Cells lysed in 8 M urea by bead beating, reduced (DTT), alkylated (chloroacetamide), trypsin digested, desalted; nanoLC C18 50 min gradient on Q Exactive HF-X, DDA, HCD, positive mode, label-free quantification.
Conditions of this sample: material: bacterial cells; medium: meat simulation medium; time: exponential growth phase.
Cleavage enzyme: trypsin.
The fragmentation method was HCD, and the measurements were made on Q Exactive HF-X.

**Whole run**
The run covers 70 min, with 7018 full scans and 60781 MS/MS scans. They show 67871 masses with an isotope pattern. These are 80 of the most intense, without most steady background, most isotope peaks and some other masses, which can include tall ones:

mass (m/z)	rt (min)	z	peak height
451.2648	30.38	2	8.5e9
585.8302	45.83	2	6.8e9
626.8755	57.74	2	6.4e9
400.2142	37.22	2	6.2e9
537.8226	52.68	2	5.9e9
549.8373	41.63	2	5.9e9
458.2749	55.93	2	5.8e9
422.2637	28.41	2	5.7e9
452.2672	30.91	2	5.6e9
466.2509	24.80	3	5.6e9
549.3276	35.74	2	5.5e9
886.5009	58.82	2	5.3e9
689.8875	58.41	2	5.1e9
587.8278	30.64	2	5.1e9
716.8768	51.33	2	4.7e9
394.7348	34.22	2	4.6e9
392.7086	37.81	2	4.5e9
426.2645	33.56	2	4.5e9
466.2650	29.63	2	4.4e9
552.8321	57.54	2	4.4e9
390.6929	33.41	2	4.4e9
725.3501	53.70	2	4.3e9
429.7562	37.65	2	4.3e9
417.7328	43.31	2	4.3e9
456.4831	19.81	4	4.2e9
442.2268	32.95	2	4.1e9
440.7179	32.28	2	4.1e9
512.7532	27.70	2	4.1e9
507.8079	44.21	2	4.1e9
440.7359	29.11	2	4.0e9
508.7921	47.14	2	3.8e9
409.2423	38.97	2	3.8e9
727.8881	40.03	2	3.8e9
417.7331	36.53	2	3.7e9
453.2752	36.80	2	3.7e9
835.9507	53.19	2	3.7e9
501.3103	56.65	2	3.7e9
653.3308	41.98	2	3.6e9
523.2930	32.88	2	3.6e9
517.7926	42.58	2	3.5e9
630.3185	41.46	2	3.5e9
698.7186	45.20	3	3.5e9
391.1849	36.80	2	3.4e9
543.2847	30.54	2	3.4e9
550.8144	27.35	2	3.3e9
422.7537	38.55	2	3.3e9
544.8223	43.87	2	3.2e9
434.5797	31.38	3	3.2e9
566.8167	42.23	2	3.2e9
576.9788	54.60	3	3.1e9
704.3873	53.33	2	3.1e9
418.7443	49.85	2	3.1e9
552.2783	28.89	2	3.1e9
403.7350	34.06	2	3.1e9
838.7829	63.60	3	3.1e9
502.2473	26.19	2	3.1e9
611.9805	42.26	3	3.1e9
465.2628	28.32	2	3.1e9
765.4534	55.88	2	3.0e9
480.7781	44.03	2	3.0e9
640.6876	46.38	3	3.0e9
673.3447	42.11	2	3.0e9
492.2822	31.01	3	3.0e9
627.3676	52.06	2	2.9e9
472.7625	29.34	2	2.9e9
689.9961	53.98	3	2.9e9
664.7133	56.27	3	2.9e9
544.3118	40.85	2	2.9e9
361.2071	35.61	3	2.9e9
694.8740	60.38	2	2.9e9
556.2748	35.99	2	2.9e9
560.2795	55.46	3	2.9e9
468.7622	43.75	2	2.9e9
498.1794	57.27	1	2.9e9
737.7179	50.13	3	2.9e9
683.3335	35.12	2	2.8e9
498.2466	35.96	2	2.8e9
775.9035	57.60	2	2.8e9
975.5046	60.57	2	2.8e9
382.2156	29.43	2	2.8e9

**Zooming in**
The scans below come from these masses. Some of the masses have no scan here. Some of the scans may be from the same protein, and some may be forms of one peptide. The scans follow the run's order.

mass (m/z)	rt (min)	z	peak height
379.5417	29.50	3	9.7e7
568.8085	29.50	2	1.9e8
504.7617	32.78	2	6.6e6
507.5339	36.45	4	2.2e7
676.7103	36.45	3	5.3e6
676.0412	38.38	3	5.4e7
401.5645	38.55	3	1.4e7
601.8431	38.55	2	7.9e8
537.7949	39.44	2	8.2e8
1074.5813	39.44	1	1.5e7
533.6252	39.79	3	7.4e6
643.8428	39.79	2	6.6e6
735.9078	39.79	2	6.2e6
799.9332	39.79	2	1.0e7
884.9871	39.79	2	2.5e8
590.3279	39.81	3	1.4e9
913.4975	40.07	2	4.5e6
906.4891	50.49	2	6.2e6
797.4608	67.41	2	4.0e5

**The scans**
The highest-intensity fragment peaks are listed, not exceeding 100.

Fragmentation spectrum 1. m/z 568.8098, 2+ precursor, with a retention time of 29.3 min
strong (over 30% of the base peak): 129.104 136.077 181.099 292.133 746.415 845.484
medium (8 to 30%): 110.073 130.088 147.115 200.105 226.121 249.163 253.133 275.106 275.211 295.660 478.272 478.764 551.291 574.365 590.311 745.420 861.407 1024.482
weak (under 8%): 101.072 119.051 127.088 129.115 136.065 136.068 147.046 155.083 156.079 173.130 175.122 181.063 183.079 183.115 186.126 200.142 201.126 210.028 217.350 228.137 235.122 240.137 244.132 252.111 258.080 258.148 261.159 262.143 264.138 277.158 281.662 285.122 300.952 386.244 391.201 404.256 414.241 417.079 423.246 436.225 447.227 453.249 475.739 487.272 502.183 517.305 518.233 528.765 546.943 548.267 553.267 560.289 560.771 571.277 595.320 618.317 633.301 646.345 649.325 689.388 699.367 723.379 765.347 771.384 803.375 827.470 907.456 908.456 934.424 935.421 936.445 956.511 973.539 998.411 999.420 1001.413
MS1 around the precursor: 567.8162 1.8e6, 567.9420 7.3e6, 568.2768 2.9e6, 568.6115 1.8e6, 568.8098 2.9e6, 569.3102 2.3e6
Annotation: y1 +K (147.115); y2 +K (275.211); y3 +E (404.256); y5 +GI (574.365); y6 +D (689.388); y7 +G (746.415); y8 +V (845.484); y8^2 (423.246); y9 +Q (973.539); y9^2 (487.272); b2 +YQ (292.133); b3 +V (391.201); y1-18 (129.104); y1-17 (130.088); y3-18 (386.244); y8-18 (827.470); y8-18^2 (414.241); y9-17 (956.511); y9-18^2 (478.272); y9-17^2 (478.764); b2-17 (275.106); a2 (264.138); precursor-17^2 (560.289); QV-28 internal (200.142); QV internal (228.137); EK-18 internal (240.137); EK internal (258.148); Q immonium (101.072); Y immonium (136.077)
First choice: YQVGDGIEKK
Reliability: very strong, 99%

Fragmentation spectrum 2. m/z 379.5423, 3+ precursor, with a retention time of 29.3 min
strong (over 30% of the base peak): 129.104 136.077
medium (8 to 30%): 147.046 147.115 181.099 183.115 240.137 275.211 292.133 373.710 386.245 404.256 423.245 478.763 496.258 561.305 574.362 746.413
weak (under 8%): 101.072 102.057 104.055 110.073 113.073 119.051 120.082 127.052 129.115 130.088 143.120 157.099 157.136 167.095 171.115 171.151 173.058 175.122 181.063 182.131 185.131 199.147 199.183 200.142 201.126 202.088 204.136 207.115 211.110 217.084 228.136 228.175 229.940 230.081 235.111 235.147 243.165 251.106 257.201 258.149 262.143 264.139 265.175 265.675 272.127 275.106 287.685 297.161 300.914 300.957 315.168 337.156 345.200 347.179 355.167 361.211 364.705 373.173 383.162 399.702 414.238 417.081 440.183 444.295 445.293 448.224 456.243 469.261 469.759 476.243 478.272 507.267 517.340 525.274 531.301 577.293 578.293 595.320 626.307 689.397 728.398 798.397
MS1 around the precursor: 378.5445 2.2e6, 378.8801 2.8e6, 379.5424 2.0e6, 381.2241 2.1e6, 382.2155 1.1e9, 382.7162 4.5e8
Same neutral mass as scan 1, in a different charge state and at about the same time. Recurring here: scan 1's b2, y1, y2, y3, y5, y6, y7 and y8^2.
Annotation: y1 +K (147.115); y2 +K (275.211); y3 +E (404.256); y4 +I (517.340); y5 +G (574.362); y5^2 (287.685); y6 +D (689.397); y6^2 (345.200); y7 +G (746.413); y7^2 (373.710); y8^2 +V (423.245); b2 +YQ (292.133); b4 +VG (448.224); y1-18 (129.104); y1-17 (130.088); y2-18 (257.201); y3-18 (386.245); y7-18 (728.398); y7-18^2 (364.705); y8-18^2 (414.238); y9-18^2 (478.272); y9-17^2 (478.763); b2-17 (275.106); a2 (264.139); GI-28 internal (143.120); VG internal (157.099); GI internal (171.115); GD internal (173.058); QV-28 internal (200.142); QV internal (228.136); GDG internal (230.081); EK-18 internal (240.137); EK internal (258.149); VGD internal (272.127); Q immonium (101.072); E immonium (102.057); Y immonium (136.077)
First choice: YQVGDGIEKK
Reliability: very strong, 99%

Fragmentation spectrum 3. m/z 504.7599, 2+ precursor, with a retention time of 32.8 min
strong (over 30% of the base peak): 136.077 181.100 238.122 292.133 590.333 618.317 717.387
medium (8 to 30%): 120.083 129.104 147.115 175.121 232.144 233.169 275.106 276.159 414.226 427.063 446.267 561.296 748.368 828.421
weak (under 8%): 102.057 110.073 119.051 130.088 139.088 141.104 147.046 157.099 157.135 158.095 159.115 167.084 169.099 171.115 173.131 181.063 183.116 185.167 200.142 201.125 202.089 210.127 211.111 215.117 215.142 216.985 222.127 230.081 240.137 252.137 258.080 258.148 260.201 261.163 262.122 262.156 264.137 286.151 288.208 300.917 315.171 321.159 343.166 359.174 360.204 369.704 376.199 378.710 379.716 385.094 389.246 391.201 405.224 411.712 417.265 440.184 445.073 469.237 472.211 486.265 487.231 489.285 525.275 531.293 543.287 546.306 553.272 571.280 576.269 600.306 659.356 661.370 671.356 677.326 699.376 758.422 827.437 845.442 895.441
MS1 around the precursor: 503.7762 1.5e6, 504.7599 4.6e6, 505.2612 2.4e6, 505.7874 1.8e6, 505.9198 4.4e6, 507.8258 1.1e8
Against scan 1, the neutral mass is about 128.10 Da lighter. Recurring here: scan 1's b2, b3 and y1. Shifted by that mass: that scan's y3 to 276.159 (y2 here), y5 to 446.267 (y4 here), y6 to 561.296 (y5 here), y7 to 618.317 (y6 here), y8 to 717.387 (y7 here).
Annotation: y1 +K (147.115); y2 +E (276.159); y3 +I (389.246); y4 +G (446.267); y5 +D (561.296); y6 +G (618.317); y7 +V (717.387); y8 +Q (845.442); b2 +YQ (292.133); b3 +V (391.201); y1-18 (129.104); y1-17 (130.088); y2-18 (258.148); y5-18 (543.287); y6-18 (600.306); y7-18 (699.376); y8-18 (827.437); y8-17 (828.421); y8-18^2 (414.226); b2-17 (275.106); a2 (264.137); VG internal (157.099); GI internal (171.115); GDG internal (230.081); GDGI internal (343.166); E immonium (102.057); Y immonium (136.077)
First choice: YQVGDGIEK
Reliability: very strong, 99%
Apparently also in the isolation window: IFATTDANR, 2+, precursor 504.77. Ions: y1 (175.121); b2 (261.163); y3 (360.204); y6 (677.326); y7 (748.368); y8 (895.441)

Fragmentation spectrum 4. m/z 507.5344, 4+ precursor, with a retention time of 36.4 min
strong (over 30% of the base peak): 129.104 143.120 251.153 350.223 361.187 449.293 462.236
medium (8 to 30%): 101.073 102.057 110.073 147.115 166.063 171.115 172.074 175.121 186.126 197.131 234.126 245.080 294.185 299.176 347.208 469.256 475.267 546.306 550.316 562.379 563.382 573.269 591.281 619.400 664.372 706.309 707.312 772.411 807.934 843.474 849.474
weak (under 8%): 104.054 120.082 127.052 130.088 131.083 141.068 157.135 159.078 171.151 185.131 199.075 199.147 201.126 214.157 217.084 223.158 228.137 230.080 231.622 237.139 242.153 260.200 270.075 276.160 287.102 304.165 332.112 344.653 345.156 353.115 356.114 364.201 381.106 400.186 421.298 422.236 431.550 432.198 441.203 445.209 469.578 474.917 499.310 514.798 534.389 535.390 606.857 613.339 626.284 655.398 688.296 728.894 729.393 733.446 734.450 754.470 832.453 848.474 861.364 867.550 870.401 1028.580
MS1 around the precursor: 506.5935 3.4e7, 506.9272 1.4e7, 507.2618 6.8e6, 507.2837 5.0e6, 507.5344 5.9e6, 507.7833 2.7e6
Annotation: y1 +K (147.115); y2 +E (276.160); y7 (843.474); y7^2 (422.236); y9 +GK (1028.580); y9^2 (514.798); y10^2 +A (550.316); y11^2 +L (606.857); y12^2 +D (664.372); y13^2 +E (728.894); y14^2 +S (772.411); y15^2 +A (807.934); b2 +AV (171.115); b3 +Q (299.176); y1-18 (129.104); y1-17 (130.088); y6-17 (729.393); a2 (143.120); Q immonium (101.073); E immonium (102.057)
First choice: AVQLASEDLAGKPDNIKEK picked at isotope +1
Reliability: very strong, 99%

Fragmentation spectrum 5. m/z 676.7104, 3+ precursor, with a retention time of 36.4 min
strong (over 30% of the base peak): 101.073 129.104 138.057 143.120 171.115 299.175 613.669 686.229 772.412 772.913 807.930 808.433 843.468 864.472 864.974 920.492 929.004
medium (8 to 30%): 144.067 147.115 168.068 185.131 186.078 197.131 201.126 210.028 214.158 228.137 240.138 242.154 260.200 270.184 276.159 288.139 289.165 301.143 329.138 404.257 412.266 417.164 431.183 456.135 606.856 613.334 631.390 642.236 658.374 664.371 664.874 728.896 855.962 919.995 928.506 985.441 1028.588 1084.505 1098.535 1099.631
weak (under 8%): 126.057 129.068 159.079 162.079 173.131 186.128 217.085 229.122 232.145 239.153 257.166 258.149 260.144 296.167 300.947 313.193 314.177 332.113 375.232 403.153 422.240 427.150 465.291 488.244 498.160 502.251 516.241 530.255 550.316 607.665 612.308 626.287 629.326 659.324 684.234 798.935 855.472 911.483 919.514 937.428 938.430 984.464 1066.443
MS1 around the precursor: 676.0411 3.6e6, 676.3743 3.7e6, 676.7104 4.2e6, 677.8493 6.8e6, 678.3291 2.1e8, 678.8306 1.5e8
Annotation: y1 +K (147.115); y2 +E (276.159); y3 +K (404.257); y5 +NI (631.390); y7 +PD (843.468); y7^2 (422.240); y9 +GK (1028.588); y10 +A (1099.631); y10^2 (550.316); y11^2 +L (606.856); y12^2 +D (664.371); y13^2 +E (728.896); y14^2 +S (772.412); y15^2 +A (807.930); y16^2 +L (864.472); y17^2 +Q (928.506); b2 +AV (171.115); b3 +Q (299.175); y1-18 (129.104); y2-18 (258.149); y16-18^2 (855.472); y16-17^2 (855.962); y17-17^2 (919.995); b5-18 (465.291); a2 (143.120); LAG internal (242.154); AGK internal (257.166); QLA internal (313.193); SED internal (332.113); ASED internal (403.153); Q immonium (101.073); y12^2 isotope (664.874); y14^2 isotope (772.913); y15^2 isotope (808.433); y16^2 isotope (864.974); y17-17^2 isotope (920.492); y17^2 isotope (929.004)
First choice: AVQLASEDLAGKPDNIKEK picked at isotope +2
Reliability: very strong, 99%

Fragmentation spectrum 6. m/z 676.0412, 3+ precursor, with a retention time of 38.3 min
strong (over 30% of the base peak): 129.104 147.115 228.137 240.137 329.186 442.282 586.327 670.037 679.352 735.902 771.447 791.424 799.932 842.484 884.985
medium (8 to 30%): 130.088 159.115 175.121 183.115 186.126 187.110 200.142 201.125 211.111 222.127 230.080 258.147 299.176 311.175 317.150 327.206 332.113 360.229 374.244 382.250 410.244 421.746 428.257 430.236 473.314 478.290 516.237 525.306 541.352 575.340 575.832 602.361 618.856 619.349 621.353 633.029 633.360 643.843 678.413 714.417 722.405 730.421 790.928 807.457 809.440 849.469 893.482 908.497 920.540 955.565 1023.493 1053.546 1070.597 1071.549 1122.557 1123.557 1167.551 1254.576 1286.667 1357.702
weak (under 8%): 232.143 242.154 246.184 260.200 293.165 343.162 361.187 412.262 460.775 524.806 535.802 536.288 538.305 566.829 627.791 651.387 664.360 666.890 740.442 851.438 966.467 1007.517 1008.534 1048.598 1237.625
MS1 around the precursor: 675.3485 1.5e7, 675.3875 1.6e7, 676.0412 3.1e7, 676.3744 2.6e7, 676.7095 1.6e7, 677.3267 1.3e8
Annotation: y1 +K (147.115); y2 +I (260.200); y3 +N (374.244); y5 +PD (586.327); y6 +K (714.417); y7 +G (771.447); y8 +A (842.484); y8^2 (421.746); y9 +L (955.565); y9^2 (478.290); y10 +D (1070.597); y10^2 (535.802); y12 +SE (1286.667); y12^2 (643.843); y13 +A (1357.702); y14^2 +L (735.902); y15^2 +Q (799.932); y16^2 +V (849.469); y17^2 +A (884.985); y18^3 +K (633.029); b2 +EK (258.147); b3 +A (329.186); b4 +V (428.257); b7 +QLA (740.442); b10 +SED (1071.549); y1-18 (129.104); y1-17 (130.088); y15-18^2 (790.928); y15-17^2 (791.424); b2-18 (240.137); b3-18 (311.175); b4-18 (410.244); b5-18 (538.305); b6-18 (651.387); precursor-18^3 (670.037); GK internal (186.126); KA internal (200.142); VQ internal (228.137); DN internal (230.080); QL internal (242.154); AVQ internal (299.176); SED internal (332.113); AVQL internal (412.262); y18^3 isotope (633.360)
First choice: EKAVQLASEDLAGKPDNIK
Reliability: very strong, 99%
Apparently also in the isolation window: ISTGAIEHVPVAR, 2+, precursor 675.39. Ions: y1 (175.121); b2 (201.125); b5 (430.236); y4 (442.282); y5 (541.352); y6 (678.413); y7 (807.457); b9 (908.497); y8 (920.540); y10 (1048.598)

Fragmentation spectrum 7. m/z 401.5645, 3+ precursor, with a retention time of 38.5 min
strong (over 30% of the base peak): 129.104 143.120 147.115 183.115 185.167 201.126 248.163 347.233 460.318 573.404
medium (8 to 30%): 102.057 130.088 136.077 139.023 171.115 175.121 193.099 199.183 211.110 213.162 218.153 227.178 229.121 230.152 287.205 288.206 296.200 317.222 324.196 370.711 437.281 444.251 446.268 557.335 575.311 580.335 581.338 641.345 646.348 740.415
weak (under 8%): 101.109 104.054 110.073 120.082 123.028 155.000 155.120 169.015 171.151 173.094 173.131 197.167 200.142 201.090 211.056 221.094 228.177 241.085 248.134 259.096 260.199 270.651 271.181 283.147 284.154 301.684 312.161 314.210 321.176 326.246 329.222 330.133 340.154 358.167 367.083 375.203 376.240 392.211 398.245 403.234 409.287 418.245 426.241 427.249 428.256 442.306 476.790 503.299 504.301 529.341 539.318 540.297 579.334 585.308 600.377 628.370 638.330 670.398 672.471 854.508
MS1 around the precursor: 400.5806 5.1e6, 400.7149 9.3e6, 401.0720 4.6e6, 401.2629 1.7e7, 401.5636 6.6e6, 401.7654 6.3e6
Annotation: y1 +K (147.115); y2 +A (218.153); y3 +V (317.222); y4 +E (446.268); y5 +E (575.311); y6 +A (646.348); b3 +KVT (329.222); b4 +D (444.251); b5 +L (557.335); b6 +A (628.370); y1-18 (129.104); y1-17 (130.088); y2-18 (200.142); y2-17 (201.126); y4-18 (428.256); b4-18 (426.241); a1 (101.109); a5 (529.341); a6 (600.377); AEE internal (330.133); EEV-18 internal (340.154); EEV internal (358.167); E immonium (102.057)
First choice: KVTDLAEEVAK
Reliability: very strong, 99%

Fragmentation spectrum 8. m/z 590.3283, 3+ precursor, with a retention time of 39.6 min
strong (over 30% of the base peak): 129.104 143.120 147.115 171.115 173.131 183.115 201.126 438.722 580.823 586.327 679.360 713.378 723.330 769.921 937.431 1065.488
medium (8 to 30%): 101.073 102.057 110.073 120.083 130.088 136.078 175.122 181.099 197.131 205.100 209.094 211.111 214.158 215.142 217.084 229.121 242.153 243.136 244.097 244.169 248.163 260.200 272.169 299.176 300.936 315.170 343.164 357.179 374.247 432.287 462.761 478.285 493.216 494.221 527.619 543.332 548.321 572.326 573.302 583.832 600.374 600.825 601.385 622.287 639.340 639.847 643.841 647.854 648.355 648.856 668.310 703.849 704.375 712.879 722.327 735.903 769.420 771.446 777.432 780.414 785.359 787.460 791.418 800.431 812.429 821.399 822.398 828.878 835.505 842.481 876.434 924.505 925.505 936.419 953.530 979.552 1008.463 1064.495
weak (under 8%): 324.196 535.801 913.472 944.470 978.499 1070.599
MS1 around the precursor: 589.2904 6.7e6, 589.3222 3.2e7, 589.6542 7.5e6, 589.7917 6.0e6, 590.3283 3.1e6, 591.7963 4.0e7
Compared with scan 6, this peptide measures about 257.14 Da lighter. The peaks in common include that scan's y5, y7, y8, y9^2, y10, y10^2, y12^2 and y14^2. Shifted by that mass: that scan's b4 to 171.115 (b2 here).
Annotation: y1 +K (147.115); y2 +I (260.200); y3 +N (374.247); y5 +PD (586.327); y7 +GK (771.446); y8 +A (842.481); y9^2 +L (478.285); y10 +D (1070.599); y10^2 (535.801); y12^2 +SE (643.841); y13^2 +A (679.360); y14^2 +L (735.903); b2 +AV (171.115); b3 +Q (299.176); y1-18 (129.104); y1-17 (130.088); y15-17^2 (791.418); a2 (143.120); LAG internal (242.153); DNI internal (343.164); DLAG internal (357.179); Q immonium (101.073); E immonium (102.057)
First choice: AVQLASEDLAGKPDNIK
Reliability: very strong, 99%

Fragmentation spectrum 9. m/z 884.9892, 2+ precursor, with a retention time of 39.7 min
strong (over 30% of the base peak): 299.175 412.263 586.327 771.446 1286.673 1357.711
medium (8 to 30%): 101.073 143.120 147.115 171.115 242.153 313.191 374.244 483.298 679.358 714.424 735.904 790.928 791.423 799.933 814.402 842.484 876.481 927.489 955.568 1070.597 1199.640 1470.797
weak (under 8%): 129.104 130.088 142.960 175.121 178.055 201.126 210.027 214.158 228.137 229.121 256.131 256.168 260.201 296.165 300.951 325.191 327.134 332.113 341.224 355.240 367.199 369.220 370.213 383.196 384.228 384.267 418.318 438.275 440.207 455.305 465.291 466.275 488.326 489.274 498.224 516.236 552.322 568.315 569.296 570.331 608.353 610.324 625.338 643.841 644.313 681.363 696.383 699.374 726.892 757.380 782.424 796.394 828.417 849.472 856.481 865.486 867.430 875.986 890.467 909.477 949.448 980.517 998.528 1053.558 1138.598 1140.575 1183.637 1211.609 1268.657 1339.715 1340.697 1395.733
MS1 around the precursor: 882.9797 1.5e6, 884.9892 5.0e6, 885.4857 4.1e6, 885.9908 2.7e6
Same neutral mass as scan 8, in a different charge state and at about the same time. Recurring here: that scan's y3, y5, y7, y8, y10, y12^2, y13^2 and y14^2.
Annotation: y1 +K (147.115); y2 +I (260.201); y3 +N (374.244); y4 +D (489.274); y5 +P (586.327); y6 +K (714.424); y7 +G (771.446); y8 +A (842.484); y9 +L (955.568); y10 +D (1070.597); y11 +E (1199.640); y12 +S (1286.673); y12^2 (643.841); y13 +A (1357.711); y13^2 (679.358); y14 +L (1470.797); y14^2 (735.904); y15^2 +Q (799.933); y16^2 +V (849.472); b2 +AV (171.115); b3 +Q (299.175); b4 +L (412.263); b5 +A (483.298); b6 +S (570.331); b7 +E (699.374); b8 +D (814.402); b9 +L (927.489); b10 +A (998.528); b12 +GK (1183.637); b14 +PD (1395.733); y1-18 (129.104); y1-17 (130.088); y5-18 (568.315); y5-17 (569.296); y12-18 (1268.657); y13-17 (1340.697); y14-18^2 (726.892); y15-18^2 (790.928); y15-17^2 (791.423); b5-18 (465.291); b5-17 (466.275); b6-18 (552.322); b7-18 (681.363); b8-18 (796.394); b9-18 (909.477); b10-18 (980.517); a2 (143.120); a4 (384.267); a5 (455.305); precursor-18^2 (875.986); precursor-17^2 (876.481); DL-28 internal (201.126); QL-28 internal (214.158); VQ internal (228.137); DL internal (229.121); QL internal (242.153); QLA internal (313.191); PDN internal (327.134); SED internal (332.113); VQL internal (341.224); Q immonium (101.073)
First choice: AVQLASEDLAGKPDNIK
Reliability: very strong, 99%

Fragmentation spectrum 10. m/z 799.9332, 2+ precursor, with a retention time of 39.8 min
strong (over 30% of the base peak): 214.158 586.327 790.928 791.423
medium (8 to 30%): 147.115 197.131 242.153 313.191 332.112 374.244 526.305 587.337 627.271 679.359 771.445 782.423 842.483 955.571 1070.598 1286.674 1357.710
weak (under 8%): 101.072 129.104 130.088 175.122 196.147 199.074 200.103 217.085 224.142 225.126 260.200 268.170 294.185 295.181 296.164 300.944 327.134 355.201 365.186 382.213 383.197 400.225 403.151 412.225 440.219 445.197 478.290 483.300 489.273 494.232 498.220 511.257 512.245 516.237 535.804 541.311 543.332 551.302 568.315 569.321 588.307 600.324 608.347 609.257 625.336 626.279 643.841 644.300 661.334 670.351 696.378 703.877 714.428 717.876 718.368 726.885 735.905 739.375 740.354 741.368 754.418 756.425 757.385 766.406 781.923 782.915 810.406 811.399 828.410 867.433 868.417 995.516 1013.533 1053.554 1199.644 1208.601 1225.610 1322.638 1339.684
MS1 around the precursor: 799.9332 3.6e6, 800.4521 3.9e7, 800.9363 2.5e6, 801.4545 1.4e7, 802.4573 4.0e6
Relative to scan 8, this peptide measures about 170.11 Da lighter. The two peak together, so the shorter may have broken off the longer in the ion source. The peaks in common include scan 8's y7, y8, y9^2, y10, y10^2, y12^2, y13^2 and y14^2.
Annotation: y1 +K (147.115); y2 +I (260.200); y3 +N (374.244); y4 +D (489.273); y5 +P (586.327); y6 +K (714.428); y7 +G (771.445); y8 +A (842.483); y9 +L (955.571); y9^2 (478.290); y10 +D (1070.598); y10^2 (535.804); y11 +E (1199.644); y11^2 (600.324); y12 +S (1286.674); y12^2 (643.841); y13 +A (1357.710); y13^2 (679.359); y14^2 +L (735.905); b2 +QL (242.153); b3 +A (313.191); b4 +S (400.225); b6 +ED (644.300); b7 +L (757.385); b10 +AGK (1013.533); b12 +PD (1225.610); b14^2 +NI (726.885); y1-18 (129.104); y1-17 (130.088); y5-18 (568.315); y7-17 (754.418); y13-18^2 (670.351); b2-18 (224.142); b2-17 (225.126); b3-18 (295.181); b3-17 (296.164); b4-18 (382.213); b4-17 (383.197); b5-18 (511.257); b5-17 (512.245); b6-17 (627.271); b7-18 (739.375); b7-17 (740.354); b8-18 (810.406); b8-17 (811.399); b9-18 (867.433); b9-17 (868.417); b12-17 (1208.601); b13-17 (1322.638); b13-18^2 (661.334); b14-18^2 (717.876); b14-17^2 (718.368); a1 (101.072); a2 (214.158); precursor-18^2 (790.928); precursor-17^2 (791.423); SE-18 internal (199.074); SE internal (217.085); PDN internal (327.134); SED internal (332.112); ASED internal (403.151); PDNI internal (440.219); SEDL internal (445.197)
First choice: QLASEDLAGKPDNIK
Reliability: very strong, 99%

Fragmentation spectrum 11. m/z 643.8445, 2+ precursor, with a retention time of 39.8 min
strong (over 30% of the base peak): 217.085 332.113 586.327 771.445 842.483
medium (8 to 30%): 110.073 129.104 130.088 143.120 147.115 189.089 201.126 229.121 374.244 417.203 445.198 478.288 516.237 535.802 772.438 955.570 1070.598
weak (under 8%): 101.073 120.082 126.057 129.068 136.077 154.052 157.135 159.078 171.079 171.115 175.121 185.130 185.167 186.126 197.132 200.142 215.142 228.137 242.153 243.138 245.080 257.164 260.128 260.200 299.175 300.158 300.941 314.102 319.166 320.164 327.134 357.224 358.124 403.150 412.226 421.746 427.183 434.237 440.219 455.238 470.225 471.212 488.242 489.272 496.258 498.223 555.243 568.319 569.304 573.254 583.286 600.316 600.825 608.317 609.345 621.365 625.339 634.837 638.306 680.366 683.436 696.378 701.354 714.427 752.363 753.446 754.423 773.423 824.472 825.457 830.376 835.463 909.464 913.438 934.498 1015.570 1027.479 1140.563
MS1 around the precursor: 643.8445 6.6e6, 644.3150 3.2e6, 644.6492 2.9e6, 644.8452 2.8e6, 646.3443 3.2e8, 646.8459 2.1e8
Against scan 10, this peptide measures about 312.18 Da lighter. The two peak together, so the shorter may have broken off the longer in the ion source. The peaks in common include scan 10's y5, y6, y7, y8, y9, y9^2, y10 and y10^2. Shifted by that mass: scan 10's b7 to 445.198 (b4 here), b10 to 701.354 (b7 here), b12 to 913.438 (b9 here).
Annotation: y1 +K (147.115); y2 +I (260.200); y3 +N (374.244); y4 +D (489.272); y5 +P (586.327); y6 +K (714.427); y7 +G (771.445); y8 +A (842.483); y8^2 (421.746); y9 +L (955.570); y9^2 (478.288); y10 +D (1070.598); y10^2 (535.802); b2 +SE (217.085); b3 +D (332.113); b4 +L (445.198); b5 +A (516.237); b6 +G (573.254); b7 +K (701.354); b9 +PD (913.438); b10 +N (1027.479); b11 +I (1140.563); y1-18 (129.104); y1-17 (130.088); y5-18 (568.319); y5-17 (569.304); y7-17 (754.423); y8-18 (824.472); y8-17 (825.457); b3-18 (314.102); b4-18 (427.183); b5-18 (498.223); b6-18 (555.243); a2 (189.089); a4 (417.203); a5 (488.242); precursor-18^2 (634.837); AG-28 internal (101.073); AG internal (129.068); LA-28 internal (157.135); LA internal (185.130); GK internal (186.126); NI-28 internal (200.142); DL-28 internal (201.126); NI internal (228.137); DL internal (229.121); LAG internal (242.153); ED internal (245.080); AGK internal (257.164); DLA internal (300.158); PDN internal (327.134); PDNI internal (440.219)
First choice: SEDLAGKPDNIK
Reliability: very strong, 99%

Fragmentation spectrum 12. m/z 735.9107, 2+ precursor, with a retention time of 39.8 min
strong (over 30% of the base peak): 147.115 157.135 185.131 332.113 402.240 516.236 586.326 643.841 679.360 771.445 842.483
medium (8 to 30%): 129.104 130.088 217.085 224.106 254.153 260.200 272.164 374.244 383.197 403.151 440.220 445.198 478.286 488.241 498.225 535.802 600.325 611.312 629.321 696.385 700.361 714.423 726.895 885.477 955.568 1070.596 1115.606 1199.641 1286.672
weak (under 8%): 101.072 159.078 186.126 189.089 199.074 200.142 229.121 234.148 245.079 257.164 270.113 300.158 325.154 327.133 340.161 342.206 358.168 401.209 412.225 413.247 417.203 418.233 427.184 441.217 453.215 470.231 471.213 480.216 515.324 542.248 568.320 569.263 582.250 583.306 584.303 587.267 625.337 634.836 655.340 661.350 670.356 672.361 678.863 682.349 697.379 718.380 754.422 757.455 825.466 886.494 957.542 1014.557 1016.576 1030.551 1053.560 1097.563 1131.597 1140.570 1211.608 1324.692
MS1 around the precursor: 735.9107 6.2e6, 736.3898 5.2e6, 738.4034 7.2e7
Relative to scan 10, the neutral mass is about 128.05 Da lighter. The two peak together, so the shorter may have broken off the longer in the ion source. The peaks in common include that scan's y9^2, y10, y10^2, y11, y11^2, y12, y12^2 and y13^2. Moved by the same mass: that scan's b10 to 885.477 (b9 here), b12 to 1097.563 (b11 here).
Annotation: y1 +K (147.115); y2 +I (260.200); y3 +N (374.244); y5 +PD (586.326); y6 +K (714.423); y7 +G (771.445); y8 +A (842.483); y9 +L (955.568); y9^2 (478.286); y10 +D (1070.596); y10^2 (535.802); y11 +E (1199.641); y11^2 (600.325); y12 +S (1286.672); y12^2 (643.841); y13^2 +A (679.360); b2 +LA (185.131); b3 +S (272.164); b4 +E (401.209); b5 +D (516.236); b6 +L (629.321); b7 +A (700.361); b9 +GK (885.477); b11 +PD (1097.563); b12 +N (1211.608); b13 +I (1324.692); y1-18 (129.104); y1-17 (130.088); y5-18 (568.320); y7-17 (754.422); y10-17 (1053.560); y12-18^2 (634.836); y13-18^2 (670.356); b3-18 (254.153); b4-18 (383.197); b5-18 (498.225); b6-18 (611.312); b7-18 (682.349); a2 (157.135); a5 (488.241); a7 (672.361); precursor-18^2 (726.895); AS internal (159.078); GK internal (186.126); SE-28 internal (189.089); SE-18 internal (199.074); SE internal (217.085); DL internal (229.121); ED internal (245.079); AGK internal (257.164); DLA internal (300.158); PDN internal (327.133); SED internal (332.113); EDL internal (358.168); ASED internal (403.151); PDNI internal (440.220); SEDL internal (445.198)
First choice: LASEDLAGKPDNIK
Reliability: strong, 90%

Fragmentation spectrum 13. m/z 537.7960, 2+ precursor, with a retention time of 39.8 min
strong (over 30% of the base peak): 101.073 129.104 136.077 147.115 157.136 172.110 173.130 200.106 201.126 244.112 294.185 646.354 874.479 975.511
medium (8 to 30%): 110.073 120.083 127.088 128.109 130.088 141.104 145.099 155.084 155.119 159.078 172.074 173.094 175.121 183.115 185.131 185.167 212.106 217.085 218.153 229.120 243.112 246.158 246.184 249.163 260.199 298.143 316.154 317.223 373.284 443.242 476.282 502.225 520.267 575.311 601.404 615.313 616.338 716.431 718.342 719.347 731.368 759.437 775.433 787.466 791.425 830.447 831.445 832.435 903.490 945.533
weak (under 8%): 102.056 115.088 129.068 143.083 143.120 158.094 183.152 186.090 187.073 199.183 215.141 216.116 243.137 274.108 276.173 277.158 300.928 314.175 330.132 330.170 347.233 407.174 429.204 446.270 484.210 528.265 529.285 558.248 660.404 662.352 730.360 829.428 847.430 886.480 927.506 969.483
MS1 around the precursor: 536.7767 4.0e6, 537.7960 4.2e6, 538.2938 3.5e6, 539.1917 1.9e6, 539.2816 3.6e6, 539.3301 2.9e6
Relative to scan 7, the neutral mass is about 128.09 Da lighter. Shared peaks include scan 7's y1, y2, y3, y4, y5 and y6. Moved by the same mass: scan 7's b3 to 201.126 (b2 here), b4 to 316.154 (b3 here).
Annotation: y1 +K (147.115); y2 +A (218.153); y3 +V (317.223); y4 +E (446.270); y5 +E (575.311); y6 +A (646.354); y7 +L (759.437); y9 +TD (975.511); b2 +VT (201.126); b3 +D (316.154); y1-18 (129.104); y1-17 (130.088); b2-18 (183.115); b3-18 (298.143); a2 (173.130); precursor-17^2 (529.285); E immonium (102.056)
First choice: VTDLAEEVAK
Reliability: very strong, 99%
Apparently also in the isolation window: ATQDALESLK, 2+, precursor 538.29. Ions: b2 (173.094); y2 (260.199); y3 (347.233); y6 (660.404); y7 (775.433); y8 (903.490)

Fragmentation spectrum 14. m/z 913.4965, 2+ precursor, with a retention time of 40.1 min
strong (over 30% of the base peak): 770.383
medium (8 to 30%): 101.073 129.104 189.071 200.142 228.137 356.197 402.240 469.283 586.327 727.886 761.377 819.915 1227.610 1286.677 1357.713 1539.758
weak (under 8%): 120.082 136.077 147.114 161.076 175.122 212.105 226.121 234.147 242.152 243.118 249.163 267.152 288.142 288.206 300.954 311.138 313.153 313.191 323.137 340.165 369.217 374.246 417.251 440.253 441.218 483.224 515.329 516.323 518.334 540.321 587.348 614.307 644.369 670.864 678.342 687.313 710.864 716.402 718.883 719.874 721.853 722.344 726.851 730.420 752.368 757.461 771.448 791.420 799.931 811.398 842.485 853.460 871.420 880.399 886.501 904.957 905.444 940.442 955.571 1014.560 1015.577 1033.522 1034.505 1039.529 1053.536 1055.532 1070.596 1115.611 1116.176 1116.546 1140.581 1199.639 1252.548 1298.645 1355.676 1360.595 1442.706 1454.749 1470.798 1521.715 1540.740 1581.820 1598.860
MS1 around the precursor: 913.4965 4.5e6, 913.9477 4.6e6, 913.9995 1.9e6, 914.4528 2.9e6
Against scan 9, the neutral mass is about 57.01 Da heavier. Shared peaks include scan 9's y8, y9, y10, y11, y12, y13, y14 and y15^2. Shifted by that mass: that scan's b3 to 356.197, b4 to 469.283, b5 to 540.321, b8 to 871.420.
Annotation: y1 +K (147.114); y3 +NI (374.246); y5 +PD (586.327); y7 +GK (771.448); y8 +A (842.485); y9 +L (955.571); y10 +D (1070.596); y11 +E (1199.639); y12 +S (1286.677); y13 +A (1357.713); y14 +L (1470.798); y15 +Q (1598.860); y15^2 (799.931); b2 +[Carbamidomethyl]-AV (228.137); b3 +Q (356.197); b4 +L (469.283); b5 +A (540.321); b8 +SED (871.420); y1-18 (129.104); y15-17 (1581.820); y15-17^2 (791.420); a1 (101.073); a2 (200.142); LAG internal (242.152); QLA internal (313.191)
First choice: [Carbamidomethyl]-AVQLASEDLAGKPDNIK
Reliability: moderate, 75%

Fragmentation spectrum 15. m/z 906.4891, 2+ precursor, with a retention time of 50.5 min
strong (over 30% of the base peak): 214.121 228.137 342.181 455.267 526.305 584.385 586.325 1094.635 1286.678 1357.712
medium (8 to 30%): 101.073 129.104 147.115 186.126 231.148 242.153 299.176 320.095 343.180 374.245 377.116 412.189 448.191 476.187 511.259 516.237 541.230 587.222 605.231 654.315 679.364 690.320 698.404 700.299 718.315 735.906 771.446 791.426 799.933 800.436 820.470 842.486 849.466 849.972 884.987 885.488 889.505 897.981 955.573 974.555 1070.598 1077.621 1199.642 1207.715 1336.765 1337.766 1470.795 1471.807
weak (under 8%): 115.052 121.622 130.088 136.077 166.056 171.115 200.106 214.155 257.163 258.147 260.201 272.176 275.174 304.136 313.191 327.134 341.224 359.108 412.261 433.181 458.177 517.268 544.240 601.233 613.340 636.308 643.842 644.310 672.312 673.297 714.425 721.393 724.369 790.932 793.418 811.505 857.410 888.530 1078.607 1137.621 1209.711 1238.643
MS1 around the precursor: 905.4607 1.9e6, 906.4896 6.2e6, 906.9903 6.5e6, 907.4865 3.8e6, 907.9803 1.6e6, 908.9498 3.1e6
Against scan 9, this peptide measures about 43.00 Da heavier. Shared peaks include that scan's y12, y12^2, y13, y13^2, y14, y14^2, y15^2 and y16^2. Shifted by that mass: scan 9's b2 to 214.121, b3 to 342.181, b4 to 455.267, b5 to 526.305, b6 to 613.340.
Annotation: y1 +K (147.115); y2 +I (260.201); y3 +N (374.245); y5 +PD (586.325); y6 +K (714.425); y7 +G (771.446); y8 +A (842.486); y9 +L (955.573); y10 +D (1070.598); y11 +E (1199.642); y12 +S (1286.678); y12^2 (643.842); y13 +A (1357.712); y13^2 (679.364); y14 +L (1470.795); y14^2 (735.906); y15^2 +Q (799.933); y16^2 +V (849.466); b1 +[Carbamyl]-A (115.052); b2 +V (214.121); b3 +Q (342.181); b4 +L (455.267); b5 +A (526.305); b6 +S (613.340); b8 +ED (857.410); y1-18 (129.104); y1-17 (130.088); y15-18^2 (790.932); y15-17^2 (791.426); b7-18 (724.369); a2 (186.126); precursor-17^2 (897.981); VQ internal (228.137); QL internal (242.153); AGK internal (257.163); QLA internal (313.191); PDN internal (327.134); VQL internal (341.224); VQLA internal (412.261); Q immonium (101.073); y15^2 isotope (800.436); y16^2 isotope (849.972); y14 isotope (1471.807)
First choice: [Carbamyl]-AVQLASEDLAGKPDNIK
Reliability: strong, 90%

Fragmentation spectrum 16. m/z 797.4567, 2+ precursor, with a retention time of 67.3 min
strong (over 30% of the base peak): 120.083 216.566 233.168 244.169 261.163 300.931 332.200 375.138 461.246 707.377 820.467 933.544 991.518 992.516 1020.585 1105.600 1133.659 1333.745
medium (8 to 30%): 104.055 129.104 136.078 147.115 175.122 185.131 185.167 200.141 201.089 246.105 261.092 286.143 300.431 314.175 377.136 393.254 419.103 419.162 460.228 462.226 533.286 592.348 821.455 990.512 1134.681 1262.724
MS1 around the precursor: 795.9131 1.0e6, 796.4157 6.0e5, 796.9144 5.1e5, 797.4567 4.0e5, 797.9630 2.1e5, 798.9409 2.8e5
Annotation: y1 +K (147.115); y3 +FV (393.254); y5 +QA (592.348); y6 +D (707.377); y7 +L (820.467); y8 +L (933.544); y9 +S (1020.585); y10 +I (1133.659); y11 +E (1262.724); y12 +A (1333.745); b2 +FL (261.163); b3 +A (332.200); b4 +E (461.246); y1-18 (129.104); a2 (233.168); LA internal (185.131); AE internal (201.089); LAE internal (314.175); F immonium (120.083)
First choice: FLAEISLLDQAFVK
Reliability: very strong, 99%

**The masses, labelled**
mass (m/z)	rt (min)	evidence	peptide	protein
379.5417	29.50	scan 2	YQVGDGIEKK	tsf
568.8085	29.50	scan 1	YQVGDGIEKK	tsf
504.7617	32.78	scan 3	YQVGDGIEK	tsf
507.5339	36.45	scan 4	AVQLASEDLAGKPDNIKEK picked at isotope +1	tsf
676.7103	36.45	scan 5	AVQLASEDLAGKPDNIKEK picked at isotope +2	tsf
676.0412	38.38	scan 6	EKAVQLASEDLAGKPDNIK	tsf
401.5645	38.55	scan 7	KVTDLAEEVAK	tsf
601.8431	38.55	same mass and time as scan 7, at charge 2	KVTDLAEEVAK	tsf
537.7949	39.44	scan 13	VTDLAEEVAK	tsf
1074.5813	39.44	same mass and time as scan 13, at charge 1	VTDLAEEVAK	tsf
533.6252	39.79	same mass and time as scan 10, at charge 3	QLASEDLAGKPDNIK	tsf
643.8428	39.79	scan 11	SEDLAGKPDNIK	tsf
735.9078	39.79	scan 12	LASEDLAGKPDNIK	tsf
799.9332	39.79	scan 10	QLASEDLAGKPDNIK	tsf
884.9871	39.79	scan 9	AVQLASEDLAGKPDNIK	tsf
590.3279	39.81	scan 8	AVQLASEDLAGKPDNIK	tsf
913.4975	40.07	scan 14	[Carbamidomethyl]-AVQLASEDLAGKPDNIK (uncertain)	tsf, if the peptide is right
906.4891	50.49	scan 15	[Carbamyl]-AVQLASEDLAGKPDNIK	tsf
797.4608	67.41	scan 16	FLAEISLLDQAFVK	tsf

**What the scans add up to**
- Scans 1, 2, 3, 4, 5, 6, 7, 8, 9, 10, 11, 12, 13, 15 and 16: 11 peptides of Elongation factor Ts (tsf, A0A9Q3T072). These scans cover residues 204-224, 233-246 and 269-288 of its 291 residues. Scan 14 may belong here too.